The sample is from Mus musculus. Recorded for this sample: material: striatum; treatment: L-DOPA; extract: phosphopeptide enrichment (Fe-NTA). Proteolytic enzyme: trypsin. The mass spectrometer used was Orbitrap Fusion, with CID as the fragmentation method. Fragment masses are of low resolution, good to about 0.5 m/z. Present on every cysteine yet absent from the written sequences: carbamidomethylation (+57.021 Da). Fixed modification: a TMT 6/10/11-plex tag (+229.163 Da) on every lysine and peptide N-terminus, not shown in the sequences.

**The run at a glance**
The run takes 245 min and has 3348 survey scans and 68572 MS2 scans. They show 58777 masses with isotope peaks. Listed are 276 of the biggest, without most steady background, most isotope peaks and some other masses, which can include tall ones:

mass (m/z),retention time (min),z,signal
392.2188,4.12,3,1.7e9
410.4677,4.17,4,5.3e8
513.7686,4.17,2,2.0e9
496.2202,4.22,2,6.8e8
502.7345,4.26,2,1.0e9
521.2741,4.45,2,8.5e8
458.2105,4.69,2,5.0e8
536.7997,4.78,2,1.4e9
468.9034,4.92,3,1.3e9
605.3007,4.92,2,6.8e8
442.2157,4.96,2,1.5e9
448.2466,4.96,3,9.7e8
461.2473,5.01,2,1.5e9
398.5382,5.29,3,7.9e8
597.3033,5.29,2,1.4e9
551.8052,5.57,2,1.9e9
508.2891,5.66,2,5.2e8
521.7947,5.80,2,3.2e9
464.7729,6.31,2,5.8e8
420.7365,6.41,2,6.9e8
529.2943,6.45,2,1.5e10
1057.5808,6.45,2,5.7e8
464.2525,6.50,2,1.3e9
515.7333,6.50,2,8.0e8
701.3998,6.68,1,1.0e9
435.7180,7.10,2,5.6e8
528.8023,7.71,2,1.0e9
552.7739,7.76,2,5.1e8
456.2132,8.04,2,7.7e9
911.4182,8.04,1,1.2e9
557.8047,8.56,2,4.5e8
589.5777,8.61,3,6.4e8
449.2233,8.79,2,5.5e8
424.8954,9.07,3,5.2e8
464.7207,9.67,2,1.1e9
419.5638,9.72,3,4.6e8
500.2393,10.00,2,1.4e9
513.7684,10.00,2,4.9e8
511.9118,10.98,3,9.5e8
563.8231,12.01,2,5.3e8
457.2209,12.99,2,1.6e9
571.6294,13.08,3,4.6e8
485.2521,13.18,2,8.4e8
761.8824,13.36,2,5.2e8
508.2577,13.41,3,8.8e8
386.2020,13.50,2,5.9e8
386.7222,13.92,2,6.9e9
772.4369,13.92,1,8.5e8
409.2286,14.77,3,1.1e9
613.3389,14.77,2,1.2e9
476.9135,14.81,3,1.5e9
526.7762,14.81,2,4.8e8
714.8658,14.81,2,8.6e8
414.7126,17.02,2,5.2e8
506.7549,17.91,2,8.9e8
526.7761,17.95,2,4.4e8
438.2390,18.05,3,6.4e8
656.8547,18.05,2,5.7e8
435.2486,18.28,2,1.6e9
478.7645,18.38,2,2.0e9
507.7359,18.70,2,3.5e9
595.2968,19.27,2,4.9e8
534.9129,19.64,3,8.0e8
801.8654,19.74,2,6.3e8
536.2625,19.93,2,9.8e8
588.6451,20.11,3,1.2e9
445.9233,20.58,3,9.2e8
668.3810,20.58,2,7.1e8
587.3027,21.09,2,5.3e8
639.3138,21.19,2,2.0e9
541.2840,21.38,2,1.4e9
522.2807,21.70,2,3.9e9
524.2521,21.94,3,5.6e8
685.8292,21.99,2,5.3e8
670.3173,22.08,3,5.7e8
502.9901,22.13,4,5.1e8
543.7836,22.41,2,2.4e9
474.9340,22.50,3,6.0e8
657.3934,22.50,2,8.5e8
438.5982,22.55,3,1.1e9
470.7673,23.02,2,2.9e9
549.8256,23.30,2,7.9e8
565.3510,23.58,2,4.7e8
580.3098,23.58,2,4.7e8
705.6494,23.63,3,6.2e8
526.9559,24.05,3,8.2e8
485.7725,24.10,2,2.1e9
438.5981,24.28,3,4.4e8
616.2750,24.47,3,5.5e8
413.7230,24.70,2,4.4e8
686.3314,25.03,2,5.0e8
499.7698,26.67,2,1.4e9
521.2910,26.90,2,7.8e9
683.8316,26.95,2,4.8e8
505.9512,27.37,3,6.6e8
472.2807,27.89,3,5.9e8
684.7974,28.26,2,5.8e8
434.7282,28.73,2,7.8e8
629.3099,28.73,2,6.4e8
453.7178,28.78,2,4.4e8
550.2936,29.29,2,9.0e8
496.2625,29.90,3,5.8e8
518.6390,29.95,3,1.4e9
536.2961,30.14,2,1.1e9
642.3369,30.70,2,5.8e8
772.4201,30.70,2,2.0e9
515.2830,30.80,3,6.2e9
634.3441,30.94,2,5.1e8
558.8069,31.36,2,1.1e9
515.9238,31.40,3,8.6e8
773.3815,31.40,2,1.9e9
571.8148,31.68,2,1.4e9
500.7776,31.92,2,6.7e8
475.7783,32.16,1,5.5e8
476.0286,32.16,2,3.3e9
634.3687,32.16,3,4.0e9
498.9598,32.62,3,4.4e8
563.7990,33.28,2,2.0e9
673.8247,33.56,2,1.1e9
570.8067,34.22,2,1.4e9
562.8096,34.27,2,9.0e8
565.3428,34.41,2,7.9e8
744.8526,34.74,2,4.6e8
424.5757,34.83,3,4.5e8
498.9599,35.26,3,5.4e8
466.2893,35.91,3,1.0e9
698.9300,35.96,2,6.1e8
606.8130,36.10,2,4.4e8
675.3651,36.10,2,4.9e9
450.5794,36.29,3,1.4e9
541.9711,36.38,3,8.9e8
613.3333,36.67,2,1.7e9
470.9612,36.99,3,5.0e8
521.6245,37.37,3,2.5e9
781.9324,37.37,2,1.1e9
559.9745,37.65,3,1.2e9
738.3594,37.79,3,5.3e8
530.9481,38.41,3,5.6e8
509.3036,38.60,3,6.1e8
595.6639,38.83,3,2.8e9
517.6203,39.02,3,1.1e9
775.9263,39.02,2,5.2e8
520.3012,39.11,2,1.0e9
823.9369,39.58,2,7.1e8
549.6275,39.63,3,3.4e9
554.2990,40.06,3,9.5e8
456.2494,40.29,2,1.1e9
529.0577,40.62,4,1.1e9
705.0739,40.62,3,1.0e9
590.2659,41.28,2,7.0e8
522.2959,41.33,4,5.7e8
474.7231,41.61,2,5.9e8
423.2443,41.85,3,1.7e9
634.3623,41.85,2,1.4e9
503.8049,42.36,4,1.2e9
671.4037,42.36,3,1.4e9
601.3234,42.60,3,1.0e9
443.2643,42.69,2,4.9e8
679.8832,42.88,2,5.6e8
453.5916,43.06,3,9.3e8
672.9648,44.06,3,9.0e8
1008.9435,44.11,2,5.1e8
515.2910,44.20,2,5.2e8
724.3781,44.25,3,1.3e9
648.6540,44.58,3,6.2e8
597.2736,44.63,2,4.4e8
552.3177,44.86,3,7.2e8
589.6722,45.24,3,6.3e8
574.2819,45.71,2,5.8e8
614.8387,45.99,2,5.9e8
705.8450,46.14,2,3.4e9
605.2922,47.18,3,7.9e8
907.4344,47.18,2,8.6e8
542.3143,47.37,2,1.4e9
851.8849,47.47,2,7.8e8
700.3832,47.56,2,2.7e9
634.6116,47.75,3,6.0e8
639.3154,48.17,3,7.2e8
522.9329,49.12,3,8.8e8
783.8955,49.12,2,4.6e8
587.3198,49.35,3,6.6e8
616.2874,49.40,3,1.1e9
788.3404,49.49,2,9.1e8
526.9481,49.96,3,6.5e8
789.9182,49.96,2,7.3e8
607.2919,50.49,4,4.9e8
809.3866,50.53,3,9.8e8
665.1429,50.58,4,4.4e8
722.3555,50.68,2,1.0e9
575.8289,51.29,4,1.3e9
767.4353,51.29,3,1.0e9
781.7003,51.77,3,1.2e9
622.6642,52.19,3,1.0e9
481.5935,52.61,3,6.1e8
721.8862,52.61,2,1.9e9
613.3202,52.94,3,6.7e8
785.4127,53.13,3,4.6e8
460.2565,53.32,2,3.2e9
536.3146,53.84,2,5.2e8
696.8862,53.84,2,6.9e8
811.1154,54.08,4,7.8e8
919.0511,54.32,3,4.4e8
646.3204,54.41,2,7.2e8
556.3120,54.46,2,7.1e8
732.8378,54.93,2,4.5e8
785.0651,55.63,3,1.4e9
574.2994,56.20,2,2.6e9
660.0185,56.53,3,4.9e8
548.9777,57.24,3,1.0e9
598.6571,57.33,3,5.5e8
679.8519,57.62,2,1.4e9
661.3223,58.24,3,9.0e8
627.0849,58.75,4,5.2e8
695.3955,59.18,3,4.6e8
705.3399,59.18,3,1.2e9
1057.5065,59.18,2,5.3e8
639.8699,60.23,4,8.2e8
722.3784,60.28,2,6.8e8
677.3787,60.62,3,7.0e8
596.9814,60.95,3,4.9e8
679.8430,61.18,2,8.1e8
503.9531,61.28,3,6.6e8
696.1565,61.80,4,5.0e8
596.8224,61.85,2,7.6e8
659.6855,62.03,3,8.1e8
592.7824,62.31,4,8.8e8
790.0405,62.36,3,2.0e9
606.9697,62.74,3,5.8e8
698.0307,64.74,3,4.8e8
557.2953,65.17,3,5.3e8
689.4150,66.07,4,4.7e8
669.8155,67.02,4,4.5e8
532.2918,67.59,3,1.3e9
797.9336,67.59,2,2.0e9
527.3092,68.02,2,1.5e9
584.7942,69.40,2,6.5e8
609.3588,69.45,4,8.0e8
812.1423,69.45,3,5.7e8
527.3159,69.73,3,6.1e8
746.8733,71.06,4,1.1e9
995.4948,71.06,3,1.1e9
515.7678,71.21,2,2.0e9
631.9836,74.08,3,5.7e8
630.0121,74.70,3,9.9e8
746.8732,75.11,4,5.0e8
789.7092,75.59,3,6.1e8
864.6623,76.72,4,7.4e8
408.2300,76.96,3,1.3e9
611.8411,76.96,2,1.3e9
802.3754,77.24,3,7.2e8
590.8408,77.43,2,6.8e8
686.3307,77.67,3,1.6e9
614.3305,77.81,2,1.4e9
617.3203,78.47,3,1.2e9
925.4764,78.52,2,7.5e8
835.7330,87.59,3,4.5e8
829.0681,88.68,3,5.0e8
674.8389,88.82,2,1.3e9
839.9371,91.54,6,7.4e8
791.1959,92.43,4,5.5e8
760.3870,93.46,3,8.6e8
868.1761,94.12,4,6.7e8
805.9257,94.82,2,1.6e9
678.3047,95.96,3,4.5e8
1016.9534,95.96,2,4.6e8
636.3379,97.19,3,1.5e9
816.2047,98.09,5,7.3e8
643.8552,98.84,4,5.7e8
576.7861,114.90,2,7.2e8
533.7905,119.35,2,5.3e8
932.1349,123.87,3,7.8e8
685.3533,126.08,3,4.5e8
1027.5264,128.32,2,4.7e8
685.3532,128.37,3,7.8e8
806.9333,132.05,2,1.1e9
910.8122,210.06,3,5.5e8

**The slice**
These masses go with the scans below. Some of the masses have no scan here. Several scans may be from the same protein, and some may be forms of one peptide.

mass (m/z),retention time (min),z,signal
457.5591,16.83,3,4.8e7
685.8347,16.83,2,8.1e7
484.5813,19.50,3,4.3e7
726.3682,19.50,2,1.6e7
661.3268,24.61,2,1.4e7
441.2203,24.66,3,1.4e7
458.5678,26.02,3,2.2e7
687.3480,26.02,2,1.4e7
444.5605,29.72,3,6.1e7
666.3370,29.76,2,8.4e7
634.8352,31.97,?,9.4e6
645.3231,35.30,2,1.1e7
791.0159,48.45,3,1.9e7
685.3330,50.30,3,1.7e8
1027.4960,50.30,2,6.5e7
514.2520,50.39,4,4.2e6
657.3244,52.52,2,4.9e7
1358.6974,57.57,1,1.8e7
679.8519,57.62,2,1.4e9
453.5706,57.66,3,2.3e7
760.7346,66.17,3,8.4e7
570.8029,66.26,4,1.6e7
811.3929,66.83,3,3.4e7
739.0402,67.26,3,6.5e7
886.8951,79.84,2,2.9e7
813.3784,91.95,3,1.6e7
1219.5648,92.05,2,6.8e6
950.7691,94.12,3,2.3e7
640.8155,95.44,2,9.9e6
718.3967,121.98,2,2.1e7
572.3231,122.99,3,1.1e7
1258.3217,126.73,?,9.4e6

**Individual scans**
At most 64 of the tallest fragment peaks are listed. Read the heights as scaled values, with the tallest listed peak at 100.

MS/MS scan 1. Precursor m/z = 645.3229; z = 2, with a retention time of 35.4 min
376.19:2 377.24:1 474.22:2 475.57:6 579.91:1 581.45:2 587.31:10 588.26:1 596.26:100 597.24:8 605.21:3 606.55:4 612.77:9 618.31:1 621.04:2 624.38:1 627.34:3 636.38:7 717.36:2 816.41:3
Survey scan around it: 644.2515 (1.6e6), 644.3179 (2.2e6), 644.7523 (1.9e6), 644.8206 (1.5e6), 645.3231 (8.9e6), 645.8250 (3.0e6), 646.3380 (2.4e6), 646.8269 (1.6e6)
Sequence: EDSSS[Phospho]VK [tentative] or EDS[Phospho]SSVK [speculative] or EDSS[Phospho]SVK [speculative]
From: Synergin gamma (Synrg, Q5SV85)
Peak labels for the leading candidate:
mz,ion
475.57,y2
596.26,precursor-H3PO4^2
636.38,precursor-H2O^2
717.36,b5-H3PO4

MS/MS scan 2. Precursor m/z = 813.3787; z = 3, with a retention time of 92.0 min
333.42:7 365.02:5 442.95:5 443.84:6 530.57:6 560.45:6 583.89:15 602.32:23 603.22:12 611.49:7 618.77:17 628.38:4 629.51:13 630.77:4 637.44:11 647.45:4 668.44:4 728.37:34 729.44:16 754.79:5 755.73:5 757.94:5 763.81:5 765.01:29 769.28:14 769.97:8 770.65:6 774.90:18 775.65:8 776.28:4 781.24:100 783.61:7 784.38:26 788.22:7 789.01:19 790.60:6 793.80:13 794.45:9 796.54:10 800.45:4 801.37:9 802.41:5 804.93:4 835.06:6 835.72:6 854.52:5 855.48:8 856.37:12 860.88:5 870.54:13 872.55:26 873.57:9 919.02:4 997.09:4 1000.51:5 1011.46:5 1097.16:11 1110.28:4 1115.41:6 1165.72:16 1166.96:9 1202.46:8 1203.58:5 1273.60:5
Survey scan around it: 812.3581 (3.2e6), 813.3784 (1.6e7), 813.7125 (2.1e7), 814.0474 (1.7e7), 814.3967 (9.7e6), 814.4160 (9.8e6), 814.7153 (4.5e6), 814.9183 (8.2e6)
Sequence: AAASVVSGPPVASDCAS[Phospho]PGDSAR [firm]
From: Caskin-1 (Caskin1, Q6P9K8)
Peak labels:
mz,ion
602.32,y6
603.22,y6 isotope
611.49,b5-H2O
618.77,b12^2
629.51,b5
637.44,y12^2
728.37,b6
729.44,b6 isotope
769.28,y7
774.90,y15-H2O^2
854.52,b8-H2O
872.55,b8
873.57,b8 isotope
1000.51,y9
1097.16,b21^2
1115.41,y10
1165.72,b11
1202.46,y11
1203.58,y11 isotope
1273.60,y12

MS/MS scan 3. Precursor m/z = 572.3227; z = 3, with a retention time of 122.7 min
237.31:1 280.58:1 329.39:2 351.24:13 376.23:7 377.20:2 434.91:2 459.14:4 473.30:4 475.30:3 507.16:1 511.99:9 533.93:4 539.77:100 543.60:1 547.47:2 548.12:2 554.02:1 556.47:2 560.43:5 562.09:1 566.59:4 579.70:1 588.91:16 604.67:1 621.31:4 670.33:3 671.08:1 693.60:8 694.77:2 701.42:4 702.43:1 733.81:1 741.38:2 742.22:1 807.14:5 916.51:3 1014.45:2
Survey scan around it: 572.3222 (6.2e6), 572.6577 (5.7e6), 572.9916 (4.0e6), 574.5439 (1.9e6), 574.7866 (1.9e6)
Sequence: VPLPGPGS[Phospho]PEVK [firm]
From: Caskin-1 (Caskin1, Q6P9K8)
Peak labels:
mz,ion
351.24,y4^2
376.23,y1
377.20,y1 isotope
459.14,b8-H3PO4^2
475.30,y2
511.99,y7^2
539.77,precursor-H3PO4^3
547.47,b9-H2O^2
566.59,precursor-H2O^3
588.91,y9^2
670.33,b11^2
701.42,y4
702.43,y4 isotope
916.51,b8-H3PO4
1014.45,b8

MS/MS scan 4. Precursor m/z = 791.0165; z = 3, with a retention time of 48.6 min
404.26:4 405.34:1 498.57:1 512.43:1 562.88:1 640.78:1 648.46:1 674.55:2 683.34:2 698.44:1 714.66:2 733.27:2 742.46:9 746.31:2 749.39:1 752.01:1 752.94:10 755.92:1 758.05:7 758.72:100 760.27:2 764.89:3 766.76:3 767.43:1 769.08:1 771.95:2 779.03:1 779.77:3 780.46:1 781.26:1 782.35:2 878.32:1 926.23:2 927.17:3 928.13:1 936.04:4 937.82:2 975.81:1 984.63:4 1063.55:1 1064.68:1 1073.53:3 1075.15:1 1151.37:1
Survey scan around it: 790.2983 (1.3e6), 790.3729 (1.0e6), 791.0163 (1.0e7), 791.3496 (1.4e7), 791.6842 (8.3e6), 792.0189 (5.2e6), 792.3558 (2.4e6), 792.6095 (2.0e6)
Sequence: RGSGEPAEQS[Phospho]HFMEDGTAR [tentative] or RGS[Phospho]GEPAEQSHFMEDGTAR [tentative]
From: Caskin-1 (Caskin1, Q6P9K8)
Peak labels for the leading candidate:
mz,ion
404.26,y4
405.34,y4 isotope
674.55,b11-H3PO4^2
758.72,precursor-H3PO4^3
926.23,y8
927.17,b14^2

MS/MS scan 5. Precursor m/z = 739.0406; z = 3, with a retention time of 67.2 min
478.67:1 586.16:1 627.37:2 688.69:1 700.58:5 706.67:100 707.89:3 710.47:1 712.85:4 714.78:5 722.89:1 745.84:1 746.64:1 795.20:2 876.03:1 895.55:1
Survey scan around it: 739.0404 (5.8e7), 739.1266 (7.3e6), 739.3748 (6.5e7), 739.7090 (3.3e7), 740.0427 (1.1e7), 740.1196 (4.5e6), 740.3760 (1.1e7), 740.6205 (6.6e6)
Sequence: ATGPAPGPS[Phospho]VDRETVAAPGR [fair] or ATGPAPGPSVDRET[Phospho]VAAPGR [speculative]
From: Microtubule-associated protein 6 (Map6, Q7TSJ2)
Peak labels for the leading candidate:
mz,ion
706.67,precursor-H3PO4^3
795.20,y15^2

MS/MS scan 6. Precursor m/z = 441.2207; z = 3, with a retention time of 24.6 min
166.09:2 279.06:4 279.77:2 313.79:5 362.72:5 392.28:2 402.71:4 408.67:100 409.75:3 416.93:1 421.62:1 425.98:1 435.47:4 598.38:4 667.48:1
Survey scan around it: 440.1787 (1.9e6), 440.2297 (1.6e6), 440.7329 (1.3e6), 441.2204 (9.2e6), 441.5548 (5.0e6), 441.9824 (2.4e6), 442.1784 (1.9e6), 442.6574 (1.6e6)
Sequence: GVPDS[Phospho]PERR [good]
From: Glutamate decarboxylase 1 (Gad1, P48318)
Peak labels:
mz,ion
279.06,y4^2
313.79,y5-H3PO4^2
362.72,y5^2
408.67,precursor-H3PO4^3
435.47,precursor-H2O^3
598.38,b4
667.48,b5-H3PO4

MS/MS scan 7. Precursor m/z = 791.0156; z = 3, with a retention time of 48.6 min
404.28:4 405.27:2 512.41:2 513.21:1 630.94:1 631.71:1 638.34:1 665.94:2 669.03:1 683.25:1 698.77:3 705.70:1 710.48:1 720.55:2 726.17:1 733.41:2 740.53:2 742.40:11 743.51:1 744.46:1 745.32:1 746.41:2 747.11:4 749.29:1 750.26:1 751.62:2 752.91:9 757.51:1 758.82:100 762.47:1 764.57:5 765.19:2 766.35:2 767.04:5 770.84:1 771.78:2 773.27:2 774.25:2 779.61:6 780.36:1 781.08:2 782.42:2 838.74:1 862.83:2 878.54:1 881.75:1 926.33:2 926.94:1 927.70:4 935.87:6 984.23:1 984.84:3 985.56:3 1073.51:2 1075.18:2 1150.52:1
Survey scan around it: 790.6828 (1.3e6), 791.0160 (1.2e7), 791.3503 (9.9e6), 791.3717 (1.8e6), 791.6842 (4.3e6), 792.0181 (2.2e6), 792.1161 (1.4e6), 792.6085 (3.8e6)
Sequence: RGSGEPAEQS[Phospho]HFMEDGTAR [tentative] or RGS[Phospho]GEPAEQSHFMEDGTAR [speculative]
From: Caskin-1 (Caskin1, Q6P9K8)
Peak labels for the leading candidate:
mz,ion
404.28,y4
758.82,precursor-H3PO4^3
926.33,y8
935.87,b15-H3PO4^2

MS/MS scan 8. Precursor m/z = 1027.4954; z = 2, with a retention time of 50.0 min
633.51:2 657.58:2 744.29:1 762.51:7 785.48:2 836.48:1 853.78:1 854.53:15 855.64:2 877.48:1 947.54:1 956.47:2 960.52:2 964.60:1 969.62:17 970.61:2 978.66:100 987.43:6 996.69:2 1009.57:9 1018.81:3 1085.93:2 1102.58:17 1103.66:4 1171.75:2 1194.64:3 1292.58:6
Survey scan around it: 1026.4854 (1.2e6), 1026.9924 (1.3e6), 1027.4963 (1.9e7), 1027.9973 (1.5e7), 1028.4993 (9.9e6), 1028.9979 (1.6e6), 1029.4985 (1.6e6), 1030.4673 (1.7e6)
Sequence: PTTQQS[Phospho]PQDEQEK [firm]
From: Vacuolar protein sorting-associated protein 35 (Vps35, Q9EQH3)
Peak labels:
mz,ion
762.51,y4
785.48,b5
854.53,b6-H3PO4
855.64,b6-H3PO4 isotope
877.48,y5
978.66,precursor-H3PO4^2
987.43,y6-H2O
1102.58,y7
1103.66,y7 isotope
1194.64,b9-H3PO4
1292.58,b9

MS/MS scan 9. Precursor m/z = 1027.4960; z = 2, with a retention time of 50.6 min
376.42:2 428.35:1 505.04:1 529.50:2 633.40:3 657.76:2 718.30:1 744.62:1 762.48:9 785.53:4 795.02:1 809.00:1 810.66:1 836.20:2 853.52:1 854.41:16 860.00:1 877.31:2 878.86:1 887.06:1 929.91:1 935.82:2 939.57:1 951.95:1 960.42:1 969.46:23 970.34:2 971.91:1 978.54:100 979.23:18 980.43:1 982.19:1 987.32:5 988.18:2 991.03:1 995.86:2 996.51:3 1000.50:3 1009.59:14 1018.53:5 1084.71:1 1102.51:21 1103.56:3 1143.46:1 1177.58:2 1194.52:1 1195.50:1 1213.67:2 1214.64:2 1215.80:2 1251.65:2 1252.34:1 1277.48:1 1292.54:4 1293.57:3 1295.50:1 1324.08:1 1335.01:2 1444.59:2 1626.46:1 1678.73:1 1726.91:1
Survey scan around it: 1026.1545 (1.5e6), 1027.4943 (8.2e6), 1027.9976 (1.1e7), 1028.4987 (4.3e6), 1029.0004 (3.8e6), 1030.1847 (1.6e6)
The same precursor as scan 8. The peaks in common include that scan's b5, b9, y4 and y7.
Sequence: PTTQQS[Phospho]PQDEQEK [firm]
From: Vacuolar protein sorting-associated protein 35 (Vps35, Q9EQH3)
Peak labels:
mz,ion
376.42,y1
633.40,y3
762.48,y4
785.53,b5
854.41,b6-H3PO4
978.54,precursor-H3PO4^2
1018.53,precursor-H2O^2
1102.51,y7
1103.56,y7 isotope
1292.54,b9
1293.57,b9 isotope

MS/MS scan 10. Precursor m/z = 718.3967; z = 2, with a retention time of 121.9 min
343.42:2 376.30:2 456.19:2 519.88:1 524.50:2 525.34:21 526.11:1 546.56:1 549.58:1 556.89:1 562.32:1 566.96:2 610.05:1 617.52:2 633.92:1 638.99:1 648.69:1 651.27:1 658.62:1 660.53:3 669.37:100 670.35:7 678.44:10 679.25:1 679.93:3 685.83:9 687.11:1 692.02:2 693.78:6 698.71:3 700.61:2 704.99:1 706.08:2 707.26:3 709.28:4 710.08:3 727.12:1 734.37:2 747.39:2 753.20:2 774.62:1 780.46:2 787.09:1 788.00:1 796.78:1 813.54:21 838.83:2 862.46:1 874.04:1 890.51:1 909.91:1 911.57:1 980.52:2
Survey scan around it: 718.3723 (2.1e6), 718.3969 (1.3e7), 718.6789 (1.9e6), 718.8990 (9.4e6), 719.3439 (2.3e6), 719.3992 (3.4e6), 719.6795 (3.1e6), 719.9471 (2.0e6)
Sequence: LLS[Phospho]PVAAASAAR [good]
From: Diacylglycerol lipase-alpha (Dagla, Q6WQJ1)
Peak labels:
mz,ion
343.42,b1
525.34,b3-H3PO4
669.37,precursor-H3PO4^2
813.54,y9

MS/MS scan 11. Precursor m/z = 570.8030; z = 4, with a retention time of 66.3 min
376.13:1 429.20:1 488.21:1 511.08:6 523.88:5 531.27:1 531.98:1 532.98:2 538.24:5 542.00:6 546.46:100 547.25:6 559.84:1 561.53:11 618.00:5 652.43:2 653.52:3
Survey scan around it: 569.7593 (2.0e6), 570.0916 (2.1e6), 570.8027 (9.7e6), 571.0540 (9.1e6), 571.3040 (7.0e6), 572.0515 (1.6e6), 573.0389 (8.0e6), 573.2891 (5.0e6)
Sequence: AQPGS[Phospho]PQALGGPHGPATAK [good]
From: Caskin-1 (Caskin1, Q6P9K8)
Peak labels:
mz,ion
532.98,y9^2
546.46,precursor-H3PO4^4
561.53,y10^2
652.43,b5-H3PO4
653.52,y12^2

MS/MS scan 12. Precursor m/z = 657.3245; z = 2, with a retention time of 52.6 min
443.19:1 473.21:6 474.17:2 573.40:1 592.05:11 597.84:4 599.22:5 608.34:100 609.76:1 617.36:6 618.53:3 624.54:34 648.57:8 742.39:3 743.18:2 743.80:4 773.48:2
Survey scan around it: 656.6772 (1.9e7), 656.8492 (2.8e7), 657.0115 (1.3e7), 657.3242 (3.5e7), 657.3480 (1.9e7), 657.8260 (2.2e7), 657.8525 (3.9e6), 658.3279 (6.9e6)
Sequence: SGS[Phospho]LSNVAGGR [speculative] or S[Phospho]GSLSNVAGGR [speculative]
From: Caskin-1 (Caskin1, Q6P9K8), if the peptide is right
Peak labels for the leading candidate:
mz,ion
443.19,b3-H3PO4
608.34,precursor-H3PO4^2
648.57,precursor-H2O^2
773.48,y8

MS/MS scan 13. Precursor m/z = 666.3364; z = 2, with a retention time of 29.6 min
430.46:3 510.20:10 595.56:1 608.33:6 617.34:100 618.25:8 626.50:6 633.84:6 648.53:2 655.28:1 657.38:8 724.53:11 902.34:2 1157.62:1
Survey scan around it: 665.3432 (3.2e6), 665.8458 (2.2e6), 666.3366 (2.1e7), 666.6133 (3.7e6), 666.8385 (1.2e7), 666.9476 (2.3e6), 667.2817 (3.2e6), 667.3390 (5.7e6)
Sequence: SLPQS[Phospho]PTHR [firm]
From: Caskin-1 (Caskin1, Q6P9K8)
Peak labels:
mz,ion
430.46,b2
510.20,y4
617.34,precursor-H3PO4^2
655.28,b4
657.38,precursor-H2O^2
724.53,b5-H3PO4
1157.62,b8

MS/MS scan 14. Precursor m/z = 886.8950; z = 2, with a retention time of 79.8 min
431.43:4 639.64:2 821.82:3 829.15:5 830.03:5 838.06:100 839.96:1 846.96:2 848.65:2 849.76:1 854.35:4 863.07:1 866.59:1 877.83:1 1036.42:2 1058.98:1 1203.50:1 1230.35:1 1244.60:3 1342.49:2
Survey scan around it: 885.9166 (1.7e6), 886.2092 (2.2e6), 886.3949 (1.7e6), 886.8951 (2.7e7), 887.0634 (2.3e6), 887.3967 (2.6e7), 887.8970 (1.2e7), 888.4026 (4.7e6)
Sequence: NLLS[Phospho]CENSDQGAR [good] or NLLSCENS[Phospho]DQGAR [speculative]
From: Glutamate decarboxylase 1 (Gad1, P48318)
Peak labels for the leading candidate:
mz,ion
431.43,y4
639.64,b4-H3PO4
838.06,precursor-H3PO4^2
1244.60,b9-H3PO4

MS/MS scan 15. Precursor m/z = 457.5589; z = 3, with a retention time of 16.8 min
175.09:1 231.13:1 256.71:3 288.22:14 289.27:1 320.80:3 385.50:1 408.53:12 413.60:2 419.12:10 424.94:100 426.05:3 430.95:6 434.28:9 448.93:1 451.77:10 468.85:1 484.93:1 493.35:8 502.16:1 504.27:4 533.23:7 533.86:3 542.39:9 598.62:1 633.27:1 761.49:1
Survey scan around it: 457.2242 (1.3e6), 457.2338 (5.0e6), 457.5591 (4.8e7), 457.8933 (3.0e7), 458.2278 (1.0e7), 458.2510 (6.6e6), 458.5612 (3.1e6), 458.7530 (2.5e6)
Sequence: RGS[Phospho]QESELR [firm]
From: Isoform 2 of Calcium/calmodulin-dependent protein kinase type 1D (Camk1d, Q8BW96-2) (or a close relative)
Peak labels:
mz,ion
256.71,b3-H3PO4^2
288.22,y2
320.80,b4-H3PO4^2
424.94,precursor-H3PO4^3
434.28,b5^2
451.77,precursor-H2O^3
493.35,y8^2 or b7-H3PO4^2
504.27,y4
533.23,b7-H2O^2
542.39,b7^2

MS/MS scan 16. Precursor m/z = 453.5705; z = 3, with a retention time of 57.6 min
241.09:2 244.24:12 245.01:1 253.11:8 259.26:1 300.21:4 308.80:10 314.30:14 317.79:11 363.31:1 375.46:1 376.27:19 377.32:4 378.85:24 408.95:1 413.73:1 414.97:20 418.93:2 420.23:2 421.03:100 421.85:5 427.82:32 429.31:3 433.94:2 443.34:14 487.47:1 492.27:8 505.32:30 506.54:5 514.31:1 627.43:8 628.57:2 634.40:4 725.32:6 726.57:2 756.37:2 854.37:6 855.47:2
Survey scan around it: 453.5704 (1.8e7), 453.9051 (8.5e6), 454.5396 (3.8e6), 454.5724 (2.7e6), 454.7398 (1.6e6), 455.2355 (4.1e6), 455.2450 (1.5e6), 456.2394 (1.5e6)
Sequence: T[Phospho]NSLEEK [good] or TNS[Phospho]LEEK [speculative]
From: Glutamate decarboxylase 1 (Gad1, P48318)
Peak labels for the leading candidate:
mz,ion
314.30,b4-H3PO4^2
317.79,y3^2
376.27,y1
377.32,y1 isotope
378.85,b5-H3PO4^2
421.03,precursor-H3PO4^3
427.82,b5^2
443.34,b6-H3PO4^2
492.27,b6^2
505.32,y2
514.31,b3-H3PO4
627.43,b4-H3PO4
628.57,b4-H3PO4 isotope
634.40,y3
725.32,b4
756.37,b5-H3PO4
854.37,b5
855.47,b5 isotope

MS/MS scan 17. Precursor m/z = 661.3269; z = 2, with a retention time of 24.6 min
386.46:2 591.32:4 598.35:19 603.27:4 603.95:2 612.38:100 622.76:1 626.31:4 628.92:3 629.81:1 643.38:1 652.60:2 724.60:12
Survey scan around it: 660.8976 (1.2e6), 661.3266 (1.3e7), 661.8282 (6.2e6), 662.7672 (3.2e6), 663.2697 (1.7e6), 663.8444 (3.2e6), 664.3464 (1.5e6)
Sequence: GVPDS[Phospho]PERR [good]
From: Glutamate decarboxylase 1 (Gad1, P48318)
Peak labels:
mz,ion
386.46,b2
598.35,b4
612.38,precursor-H3PO4^2
626.31,y5-H3PO4
652.60,precursor-H2O^2
724.60,y5

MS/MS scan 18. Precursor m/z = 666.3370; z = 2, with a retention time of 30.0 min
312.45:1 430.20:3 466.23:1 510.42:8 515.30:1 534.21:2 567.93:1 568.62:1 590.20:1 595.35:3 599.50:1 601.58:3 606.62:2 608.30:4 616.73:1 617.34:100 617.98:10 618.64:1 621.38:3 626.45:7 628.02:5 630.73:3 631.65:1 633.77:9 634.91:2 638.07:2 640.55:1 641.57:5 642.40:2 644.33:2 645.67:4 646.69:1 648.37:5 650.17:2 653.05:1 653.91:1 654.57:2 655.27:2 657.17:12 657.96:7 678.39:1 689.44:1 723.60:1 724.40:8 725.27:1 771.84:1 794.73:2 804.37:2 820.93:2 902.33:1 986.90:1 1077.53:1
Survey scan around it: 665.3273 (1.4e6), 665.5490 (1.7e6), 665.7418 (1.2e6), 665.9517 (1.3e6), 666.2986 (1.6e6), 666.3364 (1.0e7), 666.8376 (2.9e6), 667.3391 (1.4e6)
Sequence: SLPQS[Phospho]PTHR [fair] or SLPQSPT[Phospho]HR [speculative]
From: Caskin-1 (Caskin1, Q6P9K8)
Peak labels for the leading candidate:
mz,ion
430.20,b2
617.34,precursor-H3PO4^2
655.27,b4
657.17,precursor-H2O^2
724.40,b5-H3PO4
725.27,b5-H3PO4 isotope

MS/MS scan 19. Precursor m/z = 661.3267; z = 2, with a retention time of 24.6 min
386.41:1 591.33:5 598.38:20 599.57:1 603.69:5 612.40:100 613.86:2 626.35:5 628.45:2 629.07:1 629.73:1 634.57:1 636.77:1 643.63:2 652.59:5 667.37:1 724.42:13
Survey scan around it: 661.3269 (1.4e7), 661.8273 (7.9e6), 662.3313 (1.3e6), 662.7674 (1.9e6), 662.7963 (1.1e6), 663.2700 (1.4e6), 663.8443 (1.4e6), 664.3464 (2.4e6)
Sequence: GVPDS[Phospho]PERR [good]
From: Glutamate decarboxylase 1 (Gad1, P48318)
Peak labels:
mz,ion
598.38,b4
599.57,b4 isotope
612.40,precursor-H3PO4^2
626.35,y5-H3PO4
652.59,precursor-H2O^2
667.37,b5-H3PO4
724.42,y5

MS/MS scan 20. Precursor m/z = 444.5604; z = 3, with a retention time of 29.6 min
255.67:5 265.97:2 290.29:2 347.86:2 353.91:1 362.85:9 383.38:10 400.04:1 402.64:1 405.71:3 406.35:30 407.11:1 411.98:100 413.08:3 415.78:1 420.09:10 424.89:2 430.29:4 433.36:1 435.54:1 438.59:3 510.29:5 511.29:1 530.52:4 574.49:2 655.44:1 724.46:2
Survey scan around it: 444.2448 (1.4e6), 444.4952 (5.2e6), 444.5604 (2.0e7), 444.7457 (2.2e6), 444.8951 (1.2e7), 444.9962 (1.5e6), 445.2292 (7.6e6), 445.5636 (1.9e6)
Sequence: SLPQS[Phospho]PTHR [firm]
From: Caskin-1 (Caskin1, Q6P9K8)
Peak labels:
mz,ion
255.67,y4^2
362.85,b5-H3PO4^2
430.29,b2
438.59,precursor-H2O^3
510.29,y4
511.29,y4 isotope
530.52,b8-H3PO4^2
724.46,b5-H3PO4

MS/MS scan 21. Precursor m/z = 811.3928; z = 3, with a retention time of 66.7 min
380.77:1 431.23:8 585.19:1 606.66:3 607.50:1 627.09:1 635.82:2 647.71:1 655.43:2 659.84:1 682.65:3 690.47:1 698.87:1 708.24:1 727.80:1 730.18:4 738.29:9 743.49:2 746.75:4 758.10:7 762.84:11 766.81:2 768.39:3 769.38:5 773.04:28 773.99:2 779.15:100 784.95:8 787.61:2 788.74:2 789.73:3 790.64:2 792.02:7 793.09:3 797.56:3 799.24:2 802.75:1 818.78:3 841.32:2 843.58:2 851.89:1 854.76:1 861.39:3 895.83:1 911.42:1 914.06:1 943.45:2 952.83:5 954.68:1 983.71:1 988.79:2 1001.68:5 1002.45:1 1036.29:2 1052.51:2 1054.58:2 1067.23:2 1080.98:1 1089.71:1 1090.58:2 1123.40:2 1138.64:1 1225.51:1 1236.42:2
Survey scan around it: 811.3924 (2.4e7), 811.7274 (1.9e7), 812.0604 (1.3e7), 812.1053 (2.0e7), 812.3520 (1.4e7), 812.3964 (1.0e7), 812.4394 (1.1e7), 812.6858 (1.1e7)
Sequence: QS[Phospho]SKNLLSCENSDQGAR [tentative] or QSS[Phospho]KNLLSCENSDQGAR [tentative]
From: Glutamate decarboxylase 1 (Gad1, P48318)
Peak labels for the leading candidate:
mz,ion
431.23,y4
606.66,b7-H3PO4^2
952.83,b13-H3PO4^2
1001.68,b13^2
1036.29,y9

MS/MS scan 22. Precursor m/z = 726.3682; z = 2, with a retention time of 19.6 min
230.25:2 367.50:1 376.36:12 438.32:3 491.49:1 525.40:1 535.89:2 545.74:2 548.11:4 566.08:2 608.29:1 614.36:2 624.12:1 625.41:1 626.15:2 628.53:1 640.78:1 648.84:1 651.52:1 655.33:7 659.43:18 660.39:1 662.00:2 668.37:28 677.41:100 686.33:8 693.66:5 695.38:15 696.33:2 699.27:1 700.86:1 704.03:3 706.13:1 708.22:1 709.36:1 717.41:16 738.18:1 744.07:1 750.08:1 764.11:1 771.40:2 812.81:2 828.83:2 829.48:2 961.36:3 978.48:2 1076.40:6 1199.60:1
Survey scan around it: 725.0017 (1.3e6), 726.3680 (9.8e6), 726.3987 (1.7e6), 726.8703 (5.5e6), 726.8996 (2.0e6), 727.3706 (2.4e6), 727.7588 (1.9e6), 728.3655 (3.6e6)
Sequence: HASTS[Phospho]PADK [good] or HAST[Phospho]SPADK [speculative]
From: E3 ubiquitin-protein ligase UBR4 (Ubr4, A2AN08)
Peak labels for the leading candidate:
mz,ion
376.36,y1
438.32,b2
659.43,y4
660.39,y4 isotope
677.41,precursor-H3PO4^2
695.38,b5-H3PO4
696.33,b5-H3PO4 isotope
717.41,precursor-H2O^2
829.48,y6-H3PO4
961.36,b7
978.48,b8-H3PO4
1076.40,b8

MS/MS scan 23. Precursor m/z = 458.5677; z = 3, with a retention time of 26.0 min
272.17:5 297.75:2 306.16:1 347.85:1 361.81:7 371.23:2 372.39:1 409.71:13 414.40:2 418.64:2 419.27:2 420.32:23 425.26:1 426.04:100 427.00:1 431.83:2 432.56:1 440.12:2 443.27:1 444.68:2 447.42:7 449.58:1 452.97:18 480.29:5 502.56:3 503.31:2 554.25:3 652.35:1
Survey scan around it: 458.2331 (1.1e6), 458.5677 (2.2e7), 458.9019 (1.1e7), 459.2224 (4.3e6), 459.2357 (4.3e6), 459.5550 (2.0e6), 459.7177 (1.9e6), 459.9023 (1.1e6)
Sequence: LHNQNS[Phospho]VPR [firm]
From: Golgin subfamily A member 3 (Golga3, P55937)
Peak labels:
mz,ion
272.17,y2
297.75,b3^2
361.81,b4^2
371.23,y3
409.71,b5-H2O^2
418.64,b5^2
426.04,precursor-H3PO4^3
480.29,b2
554.25,y5-H3PO4

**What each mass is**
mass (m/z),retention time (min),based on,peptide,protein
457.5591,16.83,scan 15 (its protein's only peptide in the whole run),RGS[Phospho]QESELR,Camk1d (or a close relative) (rests on one peptide)
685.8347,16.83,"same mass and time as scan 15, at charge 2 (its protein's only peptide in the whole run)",RGS[Phospho]QESELR,Camk1d (or a close relative) (rests on one peptide)
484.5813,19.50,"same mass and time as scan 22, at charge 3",HASTS[Phospho]PADK (site uncertain),Ubr4
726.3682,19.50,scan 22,HASTS[Phospho]PADK (site uncertain),Ubr4
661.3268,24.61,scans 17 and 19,GVPDS[Phospho]PERR,Gad1
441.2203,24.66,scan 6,GVPDS[Phospho]PERR,Gad1
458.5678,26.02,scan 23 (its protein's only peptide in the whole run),LHNQNS[Phospho]VPR,Golga3 (rests on one peptide)
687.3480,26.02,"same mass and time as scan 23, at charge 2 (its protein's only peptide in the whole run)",LHNQNS[Phospho]VPR,Golga3 (rests on one peptide)
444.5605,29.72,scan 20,SLPQS[Phospho]PTHR,Caskin1
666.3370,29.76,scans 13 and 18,SLPQS[Phospho]PTHR,Caskin1
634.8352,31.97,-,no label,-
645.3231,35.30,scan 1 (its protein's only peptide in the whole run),EDSSS[Phospho]VK (site uncertain),Synrg (rests on one peptide)
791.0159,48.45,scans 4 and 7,RGSGEPAEQS[Phospho]HFMEDGTAR (site uncertain),Caskin1
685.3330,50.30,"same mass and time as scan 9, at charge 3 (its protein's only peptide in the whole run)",PTTQQS[Phospho]PQDEQEK,Vps35 (rests on one peptide)
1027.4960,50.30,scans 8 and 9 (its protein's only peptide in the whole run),PTTQQS[Phospho]PQDEQEK,Vps35 (rests on one peptide)
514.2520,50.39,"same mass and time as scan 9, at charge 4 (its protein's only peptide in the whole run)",PTTQQS[Phospho]PQDEQEK,Vps35 (rests on one peptide)
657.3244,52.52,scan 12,SGS[Phospho]LSNVAGGR (only a guess),"Caskin1, if the peptide is right"
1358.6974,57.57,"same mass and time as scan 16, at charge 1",T[Phospho]NSLEEK (site uncertain),Gad1
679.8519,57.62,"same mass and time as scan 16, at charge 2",T[Phospho]NSLEEK (site uncertain),Gad1
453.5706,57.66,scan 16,T[Phospho]NSLEEK (site uncertain),Gad1
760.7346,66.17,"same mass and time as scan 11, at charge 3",AQPGS[Phospho]PQALGGPHGPATAK,Caskin1
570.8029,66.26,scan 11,AQPGS[Phospho]PQALGGPHGPATAK,Caskin1
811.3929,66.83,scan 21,QS[Phospho]SKNLLSCENSDQGAR (site uncertain),Gad1
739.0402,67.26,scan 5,ATGPAPGPS[Phospho]VDRETVAAPGR (site uncertain),Map6
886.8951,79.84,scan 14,NLLS[Phospho]CENSDQGAR (site uncertain),Gad1
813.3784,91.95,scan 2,AAASVVSGPPVASDCAS[Phospho]PGDSAR,Caskin1
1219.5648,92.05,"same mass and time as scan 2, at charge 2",AAASVVSGPPVASDCAS[Phospho]PGDSAR,Caskin1
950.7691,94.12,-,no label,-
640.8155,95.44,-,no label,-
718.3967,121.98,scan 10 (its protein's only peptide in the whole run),LLS[Phospho]PVAAASAAR,Dagla (rests on one peptide)
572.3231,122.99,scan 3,VPLPGPGS[Phospho]PEVK,Caskin1
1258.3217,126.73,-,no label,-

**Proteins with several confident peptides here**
- Scans 2, 3, 4, 7, 11, 13, 18 and 20: 5 peptides of Caskin-1 (Caskin1, Q6P9K8). These scans cover residues 787-805, 824-832, 1081-1099, 1252-1263 and 1347-1369 of its 1431 residues. Scan 12 may belong here too.
- Scans 6, 14, 16, 17, 19 and 21: 4 peptides of Glutamate decarboxylase 1 (Gad1, P48318). These scans cover residues 53-59, 70-86 and 523-531 of its 593 residues.